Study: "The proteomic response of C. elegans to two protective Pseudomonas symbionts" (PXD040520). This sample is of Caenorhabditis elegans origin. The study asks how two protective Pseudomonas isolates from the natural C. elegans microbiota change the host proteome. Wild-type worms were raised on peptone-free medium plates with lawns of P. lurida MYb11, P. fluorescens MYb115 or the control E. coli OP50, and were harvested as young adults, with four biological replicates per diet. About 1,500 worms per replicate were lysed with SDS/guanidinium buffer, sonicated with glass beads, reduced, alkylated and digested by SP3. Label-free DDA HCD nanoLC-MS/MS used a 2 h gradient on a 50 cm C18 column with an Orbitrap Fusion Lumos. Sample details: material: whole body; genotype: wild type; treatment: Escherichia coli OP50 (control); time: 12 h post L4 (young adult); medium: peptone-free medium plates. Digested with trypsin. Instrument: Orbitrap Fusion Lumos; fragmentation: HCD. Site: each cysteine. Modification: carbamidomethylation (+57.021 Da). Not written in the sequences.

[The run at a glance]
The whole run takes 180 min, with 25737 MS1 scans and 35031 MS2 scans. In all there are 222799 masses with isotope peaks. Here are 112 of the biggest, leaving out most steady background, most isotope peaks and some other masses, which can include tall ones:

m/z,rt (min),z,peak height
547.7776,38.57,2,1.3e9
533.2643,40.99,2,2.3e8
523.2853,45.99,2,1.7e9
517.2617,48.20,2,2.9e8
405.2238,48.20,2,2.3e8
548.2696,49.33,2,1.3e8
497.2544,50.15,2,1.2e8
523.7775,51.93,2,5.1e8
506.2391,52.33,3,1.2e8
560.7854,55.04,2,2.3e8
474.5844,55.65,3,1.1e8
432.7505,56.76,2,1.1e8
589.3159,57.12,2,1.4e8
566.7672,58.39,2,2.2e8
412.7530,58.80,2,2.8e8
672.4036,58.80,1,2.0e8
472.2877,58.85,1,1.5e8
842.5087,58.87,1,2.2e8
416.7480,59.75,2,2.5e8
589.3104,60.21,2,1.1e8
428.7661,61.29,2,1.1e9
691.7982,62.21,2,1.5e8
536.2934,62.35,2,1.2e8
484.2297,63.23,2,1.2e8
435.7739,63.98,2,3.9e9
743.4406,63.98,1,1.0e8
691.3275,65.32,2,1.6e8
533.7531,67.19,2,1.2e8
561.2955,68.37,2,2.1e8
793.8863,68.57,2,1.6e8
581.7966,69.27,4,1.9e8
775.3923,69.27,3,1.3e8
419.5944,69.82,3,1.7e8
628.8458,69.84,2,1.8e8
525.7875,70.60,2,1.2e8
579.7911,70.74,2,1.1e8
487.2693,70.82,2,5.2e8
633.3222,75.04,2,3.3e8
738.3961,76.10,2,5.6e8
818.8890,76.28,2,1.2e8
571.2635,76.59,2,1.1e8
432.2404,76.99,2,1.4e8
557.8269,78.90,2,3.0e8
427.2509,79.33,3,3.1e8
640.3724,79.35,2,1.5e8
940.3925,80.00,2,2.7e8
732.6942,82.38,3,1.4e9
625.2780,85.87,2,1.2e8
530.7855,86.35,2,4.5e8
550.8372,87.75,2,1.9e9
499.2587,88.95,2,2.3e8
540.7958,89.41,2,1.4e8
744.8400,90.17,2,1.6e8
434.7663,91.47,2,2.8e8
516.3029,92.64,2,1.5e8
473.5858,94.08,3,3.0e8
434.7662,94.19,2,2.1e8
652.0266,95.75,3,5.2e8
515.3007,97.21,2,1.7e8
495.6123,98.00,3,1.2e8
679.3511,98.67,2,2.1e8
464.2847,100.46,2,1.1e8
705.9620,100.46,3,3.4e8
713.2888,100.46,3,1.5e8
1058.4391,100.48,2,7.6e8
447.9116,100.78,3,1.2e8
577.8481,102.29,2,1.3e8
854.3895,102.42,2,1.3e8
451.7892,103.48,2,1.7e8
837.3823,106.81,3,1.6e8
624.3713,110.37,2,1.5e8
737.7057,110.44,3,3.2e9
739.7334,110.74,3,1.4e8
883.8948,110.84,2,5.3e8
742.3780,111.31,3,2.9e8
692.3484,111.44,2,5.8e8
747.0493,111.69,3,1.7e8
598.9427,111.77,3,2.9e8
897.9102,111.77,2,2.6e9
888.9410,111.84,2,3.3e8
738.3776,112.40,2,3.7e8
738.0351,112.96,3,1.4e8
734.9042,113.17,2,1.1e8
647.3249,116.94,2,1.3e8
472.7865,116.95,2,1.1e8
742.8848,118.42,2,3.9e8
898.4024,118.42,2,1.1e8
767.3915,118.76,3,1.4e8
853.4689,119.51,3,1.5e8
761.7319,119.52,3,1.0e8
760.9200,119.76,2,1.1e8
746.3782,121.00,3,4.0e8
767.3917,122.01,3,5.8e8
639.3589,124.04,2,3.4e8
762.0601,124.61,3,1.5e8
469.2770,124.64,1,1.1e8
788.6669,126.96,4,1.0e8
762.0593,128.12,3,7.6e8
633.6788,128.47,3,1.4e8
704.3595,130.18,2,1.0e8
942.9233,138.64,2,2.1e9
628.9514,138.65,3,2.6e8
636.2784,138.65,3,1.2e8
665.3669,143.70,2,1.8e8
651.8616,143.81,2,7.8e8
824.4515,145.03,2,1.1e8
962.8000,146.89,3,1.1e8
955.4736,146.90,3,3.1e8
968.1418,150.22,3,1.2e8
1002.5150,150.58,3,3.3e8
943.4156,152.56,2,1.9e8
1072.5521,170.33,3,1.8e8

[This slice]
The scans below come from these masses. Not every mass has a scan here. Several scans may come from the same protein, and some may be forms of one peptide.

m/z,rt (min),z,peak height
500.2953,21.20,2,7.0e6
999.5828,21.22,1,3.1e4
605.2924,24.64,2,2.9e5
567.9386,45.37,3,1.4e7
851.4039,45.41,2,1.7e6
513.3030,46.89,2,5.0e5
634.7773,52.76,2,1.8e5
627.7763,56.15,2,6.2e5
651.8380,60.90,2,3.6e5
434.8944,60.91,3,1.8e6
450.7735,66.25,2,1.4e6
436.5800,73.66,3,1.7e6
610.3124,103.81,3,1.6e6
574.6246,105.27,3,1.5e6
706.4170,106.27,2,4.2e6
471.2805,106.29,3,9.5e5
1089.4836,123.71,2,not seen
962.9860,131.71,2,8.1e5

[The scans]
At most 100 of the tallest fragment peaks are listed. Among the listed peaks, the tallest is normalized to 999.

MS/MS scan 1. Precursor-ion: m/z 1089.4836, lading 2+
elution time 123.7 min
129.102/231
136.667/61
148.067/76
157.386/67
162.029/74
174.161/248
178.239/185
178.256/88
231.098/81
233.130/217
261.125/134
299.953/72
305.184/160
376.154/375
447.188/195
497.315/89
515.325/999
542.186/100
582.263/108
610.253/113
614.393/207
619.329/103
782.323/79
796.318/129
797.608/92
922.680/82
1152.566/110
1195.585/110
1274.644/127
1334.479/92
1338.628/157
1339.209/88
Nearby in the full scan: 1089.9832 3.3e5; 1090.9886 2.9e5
Proposed peptide: TEPYDAYADM(ox)EFDVPIGTK - 0.90
Explained peaks: 129.102 y1-H2O, 231.098 b2, 305.184 y3, 376.154 internal PYD, 447.188 internal PYDA, 497.315 y5-H2O, 515.325 y5, 610.253 internal PYDAY, 614.393 y6, 1152.566 y10, 1338.628 y12

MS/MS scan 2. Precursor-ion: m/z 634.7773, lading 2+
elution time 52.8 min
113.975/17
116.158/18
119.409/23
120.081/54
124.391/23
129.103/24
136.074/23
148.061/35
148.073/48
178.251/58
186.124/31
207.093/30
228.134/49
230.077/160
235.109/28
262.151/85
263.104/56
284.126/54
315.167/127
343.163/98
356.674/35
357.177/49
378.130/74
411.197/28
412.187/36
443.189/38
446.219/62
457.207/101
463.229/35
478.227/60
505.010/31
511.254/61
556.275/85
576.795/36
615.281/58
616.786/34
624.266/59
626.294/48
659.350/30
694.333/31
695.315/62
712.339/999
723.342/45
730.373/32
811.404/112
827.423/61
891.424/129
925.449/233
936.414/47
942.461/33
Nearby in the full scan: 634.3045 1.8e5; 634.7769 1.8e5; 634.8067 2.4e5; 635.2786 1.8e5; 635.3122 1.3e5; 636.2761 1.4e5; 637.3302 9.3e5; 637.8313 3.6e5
Proposed peptide: FDDPAVQSDM(ox)K - 0.90
Explained peaks: 120.081 imm(F), 129.103 y1-H2O, 235.109 a2, 263.104 b2, 378.130 b3, 446.219 y8 2+, 624.266 y5, 723.342 y6, 730.373 y7-CH4SO, 827.423 y8-CH4SO, 891.424 y8, 942.461 y9-CH4SO

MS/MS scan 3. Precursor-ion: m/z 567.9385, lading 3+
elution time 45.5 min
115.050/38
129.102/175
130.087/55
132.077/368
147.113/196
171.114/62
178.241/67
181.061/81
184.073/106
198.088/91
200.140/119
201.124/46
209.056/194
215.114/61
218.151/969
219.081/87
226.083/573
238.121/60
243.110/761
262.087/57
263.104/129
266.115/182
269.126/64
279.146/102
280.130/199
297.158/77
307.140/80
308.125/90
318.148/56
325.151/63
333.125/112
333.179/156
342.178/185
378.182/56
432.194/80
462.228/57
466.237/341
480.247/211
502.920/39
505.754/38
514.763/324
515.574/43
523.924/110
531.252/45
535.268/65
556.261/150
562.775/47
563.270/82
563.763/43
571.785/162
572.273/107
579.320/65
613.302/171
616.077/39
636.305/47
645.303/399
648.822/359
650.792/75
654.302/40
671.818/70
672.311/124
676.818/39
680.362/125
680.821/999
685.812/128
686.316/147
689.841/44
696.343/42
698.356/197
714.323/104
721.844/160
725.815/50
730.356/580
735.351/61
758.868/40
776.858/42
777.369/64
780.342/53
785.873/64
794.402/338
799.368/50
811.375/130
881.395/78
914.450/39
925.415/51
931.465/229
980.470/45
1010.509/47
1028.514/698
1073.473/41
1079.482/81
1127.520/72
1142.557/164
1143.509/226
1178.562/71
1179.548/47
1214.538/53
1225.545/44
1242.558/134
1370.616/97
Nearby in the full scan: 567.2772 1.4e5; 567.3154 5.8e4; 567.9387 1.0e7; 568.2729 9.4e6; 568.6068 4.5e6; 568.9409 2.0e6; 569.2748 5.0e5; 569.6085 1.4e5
Proposed peptide: NQVAM(ox)NPHNTVFDAK - 0.99
Explained peaks: 129.102 y1-H2O, 130.087 y1-NH3, 147.113 y1, 171.114 internal VA, 200.140 y2-H2O, 201.124 y2-NH3, 215.114 a2, 218.151 y2, 219.081 internal AM(ox), 226.083 b2-NH3, 243.110 b2, 262.087 internal M(ox)N, 263.104 internal FD, 318.148 internal VAM(ox), 325.151 b3-NH3, 333.125 internal AM(ox)N, 333.179 y3, 342.178 b3, 432.194 internal VAM(ox)N, 466.237 y8 2+, 480.247 y4, 505.754 y9-H2O 2+, 514.763 y9 2+, 562.775 y10-H2O 2+, 563.270 y10-NH3 2+, 571.785 y10 2+, 579.320 y5, 613.302 y11-CH4SO 2+, 645.303 y11 2+, 648.822 y12-CH4SO 2+, 671.818 y12-H2O 2+, 672.311 y12-NH3 2+, 680.362 y6, 680.821 y12 2+, 698.356 y13-CH4SO 2+, 721.844 y13-NH3 2+, 730.356 y13 2+, 785.873 y14-NH3 2+, 794.402 y7, 931.465 y8, 1010.509 y9-H2O, 1028.514 y9, 1142.557 y10

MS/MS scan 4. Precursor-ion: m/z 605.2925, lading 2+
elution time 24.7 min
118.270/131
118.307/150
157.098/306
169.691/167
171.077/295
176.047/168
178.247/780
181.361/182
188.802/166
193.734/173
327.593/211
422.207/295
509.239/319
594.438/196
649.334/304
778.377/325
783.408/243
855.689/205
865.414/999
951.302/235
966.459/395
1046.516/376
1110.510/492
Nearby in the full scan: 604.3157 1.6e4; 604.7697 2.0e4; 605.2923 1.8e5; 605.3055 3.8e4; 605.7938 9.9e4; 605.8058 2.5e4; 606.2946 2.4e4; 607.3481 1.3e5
Proposed peptide: VGSTSENIM(ox)QK - 0.99
Explained peaks: 157.098 b2, 422.207 y3, 649.334 y5, 778.377 y6, 865.414 y7, 966.459 y8, 1046.516 y10-CH4SO, 1110.510 y10

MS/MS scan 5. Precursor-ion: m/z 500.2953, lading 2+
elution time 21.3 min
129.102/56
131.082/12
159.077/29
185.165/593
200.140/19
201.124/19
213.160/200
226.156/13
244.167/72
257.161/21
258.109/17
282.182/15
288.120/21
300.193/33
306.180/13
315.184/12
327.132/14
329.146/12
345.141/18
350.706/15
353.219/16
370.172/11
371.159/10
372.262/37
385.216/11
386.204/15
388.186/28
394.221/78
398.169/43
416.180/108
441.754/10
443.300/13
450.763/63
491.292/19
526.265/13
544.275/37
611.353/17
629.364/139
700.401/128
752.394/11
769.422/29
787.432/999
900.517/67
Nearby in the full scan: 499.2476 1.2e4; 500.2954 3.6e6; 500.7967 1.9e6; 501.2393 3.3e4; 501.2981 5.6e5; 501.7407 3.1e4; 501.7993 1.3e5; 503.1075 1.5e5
Proposed peptide: VISAEGAKPK - 0.99
Explained peaks: 129.102 y1-H2O, 131.082 internal SA-CO, 159.077 internal SA, 185.165 a2, 200.140 internal AK, 201.124 internal IS, 213.160 b2, 226.156 y2-H2O, 244.167 y2, 257.161 internal GAK, 258.109 internal AEG, 282.182 b3-H2O, 288.120 internal SAE, 300.193 b3, 306.180 y6-H2O 2+, 315.184 y6 2+, 329.146 internal AEGA, 345.141 internal SAEG, 350.706 y7 2+, 353.219 b4-H2O, 372.262 y3, 385.216 y8-H2O 2+, 386.204 internal EGAK, 394.221 y8 2+, 441.754 y9-H2O 2+, 443.300 y4, 450.763 y9 2+, 491.292 precursor-H2O 2+, 611.353 y6-H2O, 629.364 y6, 700.401 y7, 769.422 y8-H2O, 787.432 y8, 900.517 y9

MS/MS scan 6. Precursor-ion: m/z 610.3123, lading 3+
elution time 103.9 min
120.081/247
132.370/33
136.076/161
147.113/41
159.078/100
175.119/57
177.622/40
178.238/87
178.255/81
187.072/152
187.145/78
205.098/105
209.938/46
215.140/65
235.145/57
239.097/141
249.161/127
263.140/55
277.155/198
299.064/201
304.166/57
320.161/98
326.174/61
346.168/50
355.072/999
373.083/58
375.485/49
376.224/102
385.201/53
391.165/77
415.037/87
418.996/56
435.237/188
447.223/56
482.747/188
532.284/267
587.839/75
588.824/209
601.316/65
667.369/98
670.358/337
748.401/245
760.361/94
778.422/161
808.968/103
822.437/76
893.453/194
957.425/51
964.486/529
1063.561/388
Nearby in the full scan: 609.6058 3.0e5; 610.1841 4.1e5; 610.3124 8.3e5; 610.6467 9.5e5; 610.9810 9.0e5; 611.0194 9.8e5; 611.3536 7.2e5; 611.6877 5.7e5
Proposed peptide: GEFGVYLVADGTGKPYR - 0.99
Explained peaks: 120.081 imm(F), 136.076 imm(Y), 159.078 a2, 175.119 y1, 187.072 b2, 205.098 internal FG, 235.145 internal VY-CO, 249.161 internal YL-CO, 263.140 internal VY, 277.155 internal YL, 304.166 internal FGV, 320.161 internal GVY, 376.224 internal VYL, 391.165 b4, 435.237 y3, 447.223 y8 2+, 482.747 y9 2+, 532.284 y10 2+, 588.824 y11 2+, 670.358 y12 2+, 748.401 y14 2+, 778.422 y7, 893.453 y8, 964.486 y9, 1063.561 y10

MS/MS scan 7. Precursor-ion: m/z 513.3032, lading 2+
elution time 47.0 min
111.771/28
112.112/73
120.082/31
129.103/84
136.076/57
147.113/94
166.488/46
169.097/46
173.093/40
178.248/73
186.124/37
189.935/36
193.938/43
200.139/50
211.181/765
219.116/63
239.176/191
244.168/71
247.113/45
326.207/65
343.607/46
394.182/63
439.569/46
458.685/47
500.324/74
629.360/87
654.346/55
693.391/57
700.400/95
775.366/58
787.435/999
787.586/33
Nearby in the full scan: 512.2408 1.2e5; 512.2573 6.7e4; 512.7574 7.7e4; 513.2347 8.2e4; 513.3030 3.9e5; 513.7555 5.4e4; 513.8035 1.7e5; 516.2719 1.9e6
Against scan 5, this peptide measures about 26.02 Da heavier. The peaks in common include that scan's y2, y6, y7 and y8. Shifted by that mass: scan 5's b2 to 239.176, b3 to 326.207.
Proposed peptide: (+26)-VISAEGAKPK - 0.80
Explained peaks: 129.103 y1-H2O, 147.113 y1, 200.139 internal AK, 211.181 a2, 239.176 b2, 244.168 y2, 326.207 b3, 500.324 y5, 629.360 y6, 654.346 b7, 700.400 y7, 787.435 y8

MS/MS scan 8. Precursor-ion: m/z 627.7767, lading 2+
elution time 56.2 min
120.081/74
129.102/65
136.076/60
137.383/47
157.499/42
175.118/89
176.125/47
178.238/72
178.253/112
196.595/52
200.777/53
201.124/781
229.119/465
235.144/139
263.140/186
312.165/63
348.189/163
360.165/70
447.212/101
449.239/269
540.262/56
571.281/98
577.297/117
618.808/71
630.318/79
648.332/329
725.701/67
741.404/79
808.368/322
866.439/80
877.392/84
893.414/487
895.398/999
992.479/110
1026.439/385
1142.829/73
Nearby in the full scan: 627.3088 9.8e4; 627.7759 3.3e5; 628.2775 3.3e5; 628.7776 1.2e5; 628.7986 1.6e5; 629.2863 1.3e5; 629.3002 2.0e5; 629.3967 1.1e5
Proposed peptide: DLMSCAQTGSGK - 0.99
Explained peaks: 129.102 y1-H2O, 201.124 a2, 229.119 b2, 348.189 y4, 360.165 b3, 449.239 y5, 577.297 y6, 630.318 y7-H2O, 648.332 y7, 808.368 y8, 877.392 y9-H2O, 895.398 y9, 1026.439 y10

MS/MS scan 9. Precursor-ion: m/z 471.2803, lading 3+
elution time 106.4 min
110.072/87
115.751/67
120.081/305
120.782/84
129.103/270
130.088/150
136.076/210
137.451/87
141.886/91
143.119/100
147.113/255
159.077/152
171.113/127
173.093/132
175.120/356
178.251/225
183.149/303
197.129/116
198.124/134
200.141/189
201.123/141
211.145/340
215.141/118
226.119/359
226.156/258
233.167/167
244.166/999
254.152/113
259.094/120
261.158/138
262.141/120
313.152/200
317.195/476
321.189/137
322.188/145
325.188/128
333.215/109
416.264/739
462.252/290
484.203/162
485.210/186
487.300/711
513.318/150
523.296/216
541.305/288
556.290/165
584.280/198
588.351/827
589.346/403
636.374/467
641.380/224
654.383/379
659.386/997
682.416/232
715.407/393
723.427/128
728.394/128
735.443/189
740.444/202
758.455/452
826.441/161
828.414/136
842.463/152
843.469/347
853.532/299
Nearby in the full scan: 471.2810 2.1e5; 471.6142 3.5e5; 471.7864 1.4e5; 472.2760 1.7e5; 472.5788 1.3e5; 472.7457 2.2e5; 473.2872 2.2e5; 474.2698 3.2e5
Proposed peptide: TGTAPILVATAVAAR - 0.99
Explained peaks: 143.119 internal VA-CO, 159.077 b2, 171.113 internal VA, 173.093 internal TA, 175.120 y1, 183.149 internal PI-CO, 211.145 internal PI, 313.152 b4-H2O, 317.195 y3, 321.189 y7-H2O 2+, 416.264 y4, 487.300 y5, 541.305 b6, 588.351 y6, 636.374 b7-H2O, 641.380 y7-H2O, 654.383 b7, 659.386 y7, 735.443 b8-H2O, 740.444 y8-H2O, 758.455 y8, 853.532 y9-H2O

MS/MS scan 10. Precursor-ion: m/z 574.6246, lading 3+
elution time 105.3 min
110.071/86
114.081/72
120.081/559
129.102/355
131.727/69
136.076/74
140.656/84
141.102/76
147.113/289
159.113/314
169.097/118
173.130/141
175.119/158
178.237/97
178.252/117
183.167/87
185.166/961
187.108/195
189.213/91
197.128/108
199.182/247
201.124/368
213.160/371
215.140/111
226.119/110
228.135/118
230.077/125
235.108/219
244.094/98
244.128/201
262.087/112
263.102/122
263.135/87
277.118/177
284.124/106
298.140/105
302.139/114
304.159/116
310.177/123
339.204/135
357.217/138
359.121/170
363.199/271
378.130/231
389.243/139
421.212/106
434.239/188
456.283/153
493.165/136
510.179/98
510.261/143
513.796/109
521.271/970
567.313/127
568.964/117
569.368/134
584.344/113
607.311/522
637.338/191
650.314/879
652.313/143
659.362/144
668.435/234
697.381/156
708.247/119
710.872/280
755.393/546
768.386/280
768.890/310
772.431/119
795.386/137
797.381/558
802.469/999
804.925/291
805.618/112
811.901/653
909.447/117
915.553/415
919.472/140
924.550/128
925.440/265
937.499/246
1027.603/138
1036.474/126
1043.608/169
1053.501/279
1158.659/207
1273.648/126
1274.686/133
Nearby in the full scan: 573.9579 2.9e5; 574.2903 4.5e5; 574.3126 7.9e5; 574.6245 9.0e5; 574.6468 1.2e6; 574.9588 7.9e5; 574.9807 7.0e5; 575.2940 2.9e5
Proposed peptide: VSDFDDQIGLDKLEK - 0.99
Explained peaks: 120.081 imm(F), 129.102 y1-H2O, 147.113 y1, 159.113 a2, 169.097 b2-H2O, 187.108 b2, 284.124 b3-H2O, 302.139 b3, 357.217 internal LDK, 359.121 internal DDQ, 378.130 internal DFD, 389.243 y3, 513.796 y9-NH3 2+, 637.338 y11 2+, 710.872 y12 2+, 768.386 y13 2+, 768.890 y13 2+ M+1, 802.469 y7, 811.901 y14 2+, 915.553 y8, 1043.608 y9
Another precursor seems to contribute: IVDKLVQQFESASTR, charge 3, m/z 574.31; its peaks: 175.119 y1, 213.160 b2, 363.199 y3, 434.239 y4, 456.283 b4, 521.271 y5, 569.368 b5, 650.314 y6, 668.435 b6, 797.381 y7, 924.550 b8, 925.440 y8, 1053.501 y9

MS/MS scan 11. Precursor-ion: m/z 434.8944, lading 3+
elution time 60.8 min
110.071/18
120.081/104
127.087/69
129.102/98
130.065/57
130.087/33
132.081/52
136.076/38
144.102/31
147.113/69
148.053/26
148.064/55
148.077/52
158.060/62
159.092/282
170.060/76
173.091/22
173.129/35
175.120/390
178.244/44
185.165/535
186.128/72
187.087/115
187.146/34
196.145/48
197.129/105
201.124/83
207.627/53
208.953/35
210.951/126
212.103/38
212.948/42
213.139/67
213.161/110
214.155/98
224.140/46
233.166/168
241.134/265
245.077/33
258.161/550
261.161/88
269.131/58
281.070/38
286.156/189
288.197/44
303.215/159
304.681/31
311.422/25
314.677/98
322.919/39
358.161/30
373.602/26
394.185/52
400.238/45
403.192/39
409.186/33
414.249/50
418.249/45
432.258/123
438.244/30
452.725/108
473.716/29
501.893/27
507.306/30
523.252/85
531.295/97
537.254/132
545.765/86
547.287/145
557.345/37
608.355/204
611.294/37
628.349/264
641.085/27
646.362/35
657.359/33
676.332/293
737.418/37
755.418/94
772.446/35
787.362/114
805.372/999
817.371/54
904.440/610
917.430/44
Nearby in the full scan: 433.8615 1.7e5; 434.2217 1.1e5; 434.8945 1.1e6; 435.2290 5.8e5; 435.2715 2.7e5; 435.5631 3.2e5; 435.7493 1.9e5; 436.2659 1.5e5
Proposed peptide: IVWVEEDEKR - 0.99
Explained peaks: 159.092 imm(W), 175.120 y1, 185.165 a2, 207.627 y3-H2O 2+, 213.161 b2, 245.077 internal ED, 258.161 internal VW-CO, 286.156 internal VW, 303.215 y2, 358.161 internal VEE, 394.185 y6-H2O 2+, 403.192 y6 2+, 414.249 y3-H2O, 432.258 y3, 452.725 y7 2+, 537.254 y8-NH3 2+, 545.765 y8 2+, 547.287 y4, 676.332 y5, 787.362 y6-H2O, 805.372 y6, 904.440 y7

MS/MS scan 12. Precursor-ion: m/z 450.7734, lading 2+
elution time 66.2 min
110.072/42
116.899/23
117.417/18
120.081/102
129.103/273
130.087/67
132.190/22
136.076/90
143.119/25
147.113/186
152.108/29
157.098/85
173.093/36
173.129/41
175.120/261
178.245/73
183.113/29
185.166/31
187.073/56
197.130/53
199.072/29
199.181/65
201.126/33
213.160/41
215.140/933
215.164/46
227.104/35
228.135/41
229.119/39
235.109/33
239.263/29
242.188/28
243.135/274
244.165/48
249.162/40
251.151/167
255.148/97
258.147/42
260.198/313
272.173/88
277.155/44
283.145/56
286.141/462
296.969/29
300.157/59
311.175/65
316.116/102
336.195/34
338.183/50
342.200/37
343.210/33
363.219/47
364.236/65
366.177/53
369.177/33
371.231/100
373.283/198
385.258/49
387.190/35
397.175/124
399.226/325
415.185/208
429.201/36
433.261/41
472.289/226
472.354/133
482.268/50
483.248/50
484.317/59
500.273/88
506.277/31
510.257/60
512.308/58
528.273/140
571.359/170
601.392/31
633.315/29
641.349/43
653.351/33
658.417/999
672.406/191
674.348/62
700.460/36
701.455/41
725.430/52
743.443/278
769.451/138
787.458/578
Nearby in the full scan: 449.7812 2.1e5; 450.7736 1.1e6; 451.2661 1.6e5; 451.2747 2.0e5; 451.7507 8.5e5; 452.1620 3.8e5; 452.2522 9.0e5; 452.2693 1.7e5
Proposed peptide: LEGEVIIK - 0.99
Explained peaks: 129.103 y1-H2O, 130.087 y1-NH3, 147.113 y1, 185.166 internal VI-CO, 187.073 internal EG, 201.126 internal EV-CO, 213.160 internal VI, 215.140 a2, 229.119 internal EV, 242.188 y2-H2O, 243.135 b2, 260.198 y2, 286.141 internal GEV, 300.157 b3, 316.116 internal EGE, 373.283 y3, 399.226 internal GEVI, 415.185 internal EGEV, 429.201 b4, 472.354 y4, 500.273 a5, 510.257 b5-H2O, 528.273 b5, 601.392 y5, 641.349 b6, 658.417 y6, 769.451 y7-H2O, 787.458 y7

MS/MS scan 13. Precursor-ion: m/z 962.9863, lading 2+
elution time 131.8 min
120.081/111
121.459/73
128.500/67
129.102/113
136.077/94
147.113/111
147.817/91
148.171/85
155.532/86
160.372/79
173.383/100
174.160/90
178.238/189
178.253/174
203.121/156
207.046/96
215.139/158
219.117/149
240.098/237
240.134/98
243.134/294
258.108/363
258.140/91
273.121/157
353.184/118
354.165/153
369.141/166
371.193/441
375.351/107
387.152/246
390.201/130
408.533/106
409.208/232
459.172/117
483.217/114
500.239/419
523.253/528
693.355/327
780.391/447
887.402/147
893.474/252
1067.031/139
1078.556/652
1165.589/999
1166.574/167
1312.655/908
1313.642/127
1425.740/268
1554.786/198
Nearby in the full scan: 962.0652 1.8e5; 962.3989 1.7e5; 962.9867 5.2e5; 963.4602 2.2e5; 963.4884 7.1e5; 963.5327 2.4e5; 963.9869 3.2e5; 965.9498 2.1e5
Proposed peptide: IEQELFSGQLSGINFDK - 0.99
Explained peaks: 120.081 imm(F), 129.102 y1-H2O, 147.113 y1, 215.139 a2, 240.098 internal EQ-H2O, 243.134 b2, 258.108 internal EQ, 273.121 internal SGQ, 353.184 b3-H2O, 354.165 b3-NH3, 369.141 internal EQE-H2O, 371.193 b3, 387.152 internal EQE, 390.201 internal ELF, 409.208 y3, 500.239 b4, 523.253 y4, 693.355 y6, 780.391 y7, 893.474 y8, 1078.556 y10, 1165.589 y11, 1312.655 y12, 1425.740 y13, 1554.786 y14

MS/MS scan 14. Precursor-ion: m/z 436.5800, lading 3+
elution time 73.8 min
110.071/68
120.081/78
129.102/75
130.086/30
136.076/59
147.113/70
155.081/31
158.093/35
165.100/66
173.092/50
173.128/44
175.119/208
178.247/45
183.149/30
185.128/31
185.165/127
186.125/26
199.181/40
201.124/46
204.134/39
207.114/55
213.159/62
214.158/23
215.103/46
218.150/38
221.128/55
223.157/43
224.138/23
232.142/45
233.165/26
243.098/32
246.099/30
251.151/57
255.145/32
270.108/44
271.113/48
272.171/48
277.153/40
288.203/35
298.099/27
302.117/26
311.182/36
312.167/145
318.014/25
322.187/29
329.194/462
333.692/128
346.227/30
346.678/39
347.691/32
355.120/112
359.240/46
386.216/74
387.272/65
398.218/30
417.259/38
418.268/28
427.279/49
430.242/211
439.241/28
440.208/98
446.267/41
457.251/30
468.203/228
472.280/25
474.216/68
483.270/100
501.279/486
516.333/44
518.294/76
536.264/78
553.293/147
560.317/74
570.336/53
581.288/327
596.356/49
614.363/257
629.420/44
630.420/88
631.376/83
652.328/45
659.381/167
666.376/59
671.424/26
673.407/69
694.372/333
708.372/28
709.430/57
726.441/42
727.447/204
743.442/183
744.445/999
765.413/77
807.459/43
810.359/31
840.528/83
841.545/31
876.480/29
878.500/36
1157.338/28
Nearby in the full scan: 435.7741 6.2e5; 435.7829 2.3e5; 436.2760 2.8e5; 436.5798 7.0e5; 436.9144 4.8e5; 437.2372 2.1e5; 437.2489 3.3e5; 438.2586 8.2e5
Proposed peptide: LGCHILIATPGR - 0.99
Explained peaks: 110.071 imm(H), 155.081 internal PG, 158.093 y1-NH3, 165.100 y3 2+, 173.092 internal AT, 175.119 y1, 185.128 internal IA, 207.114 y4-NH3 2+, 223.157 internal HI-CO, 232.142 y2, 251.151 internal HI, 298.099 internal CH, 311.182 y3-H2O, 312.167 y3-NH3, 329.194 y3, 347.691 b6 2+, 355.120 internal GCH, 430.242 y4, 440.208 a4, 468.203 b4, 483.270 y5-H2O, 501.279 y5, 553.293 a5, 581.288 b5, 596.356 y6-H2O, 614.363 y6, 666.376 a6, 694.372 b6, 709.430 y7-H2O, 727.447 y7, 807.459 b7, 840.528 y8, 878.500 b8

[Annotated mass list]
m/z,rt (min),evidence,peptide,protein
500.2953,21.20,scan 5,VISAEGAKPK,hsp-1
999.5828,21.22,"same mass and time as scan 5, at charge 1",VISAEGAKPK,hsp-1
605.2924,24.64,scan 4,VGSTSENIM(ox)QK,laf-1
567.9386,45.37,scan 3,NQVAM(ox)NPHNTVFDAK,hsp-1
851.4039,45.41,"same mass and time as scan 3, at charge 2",NQVAM(ox)NPHNTVFDAK,hsp-1
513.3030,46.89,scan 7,(+26)-VISAEGAKPK (uncertain),"hsp-1, if the peptide is right"
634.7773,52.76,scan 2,FDDPAVQSDM(ox)K,hsp-1
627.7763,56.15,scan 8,DLMSCAQTGSGK,laf-1
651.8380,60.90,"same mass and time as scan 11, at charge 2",IVWVEEDEKR,laf-1
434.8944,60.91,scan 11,IVWVEEDEKR,laf-1
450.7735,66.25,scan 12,LEGEVIIK,gas-1
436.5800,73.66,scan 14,LGCHILIATPGR,laf-1
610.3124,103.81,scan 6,GEFGVYLVADGTGKPYR,gas-1
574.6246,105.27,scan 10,VSDFDDQIGLDKLEK,a variant or close relative of gas-1
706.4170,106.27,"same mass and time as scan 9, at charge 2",TGTAPILVATAVAAR,laf-1
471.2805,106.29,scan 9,TGTAPILVATAVAAR,laf-1
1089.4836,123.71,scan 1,TEPYDAYADM(ox)EFDVPIGTK,gas-1
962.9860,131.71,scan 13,IEQELFSGQLSGINFDK,laf-1

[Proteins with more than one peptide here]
- Scans 1, 6, 10 and 12: 4 peptides of Probable NADH dehydrogenase [ubiquinone] iron-sulfur protein 2, mitochondrial (gas-1, Q93873) or of its close relatives.
- Scans 2, 3 and 5: 3 peptides of Heat shock protein hsp-1 (hsp-1, P09446). These scans cover residues 57-71, 78-88 and 94-103 of its 640 residues. Scan 7 may belong here too.
- Scans 4, 8, 9, 11, 13 and 14: 6 peptides of ATP-dependent RNA helicase laf-1 (laf-1, D0PV95). These scans cover residues 197-213, 270-281, 365-376, 459-479 and 540-554 of its 708 residues.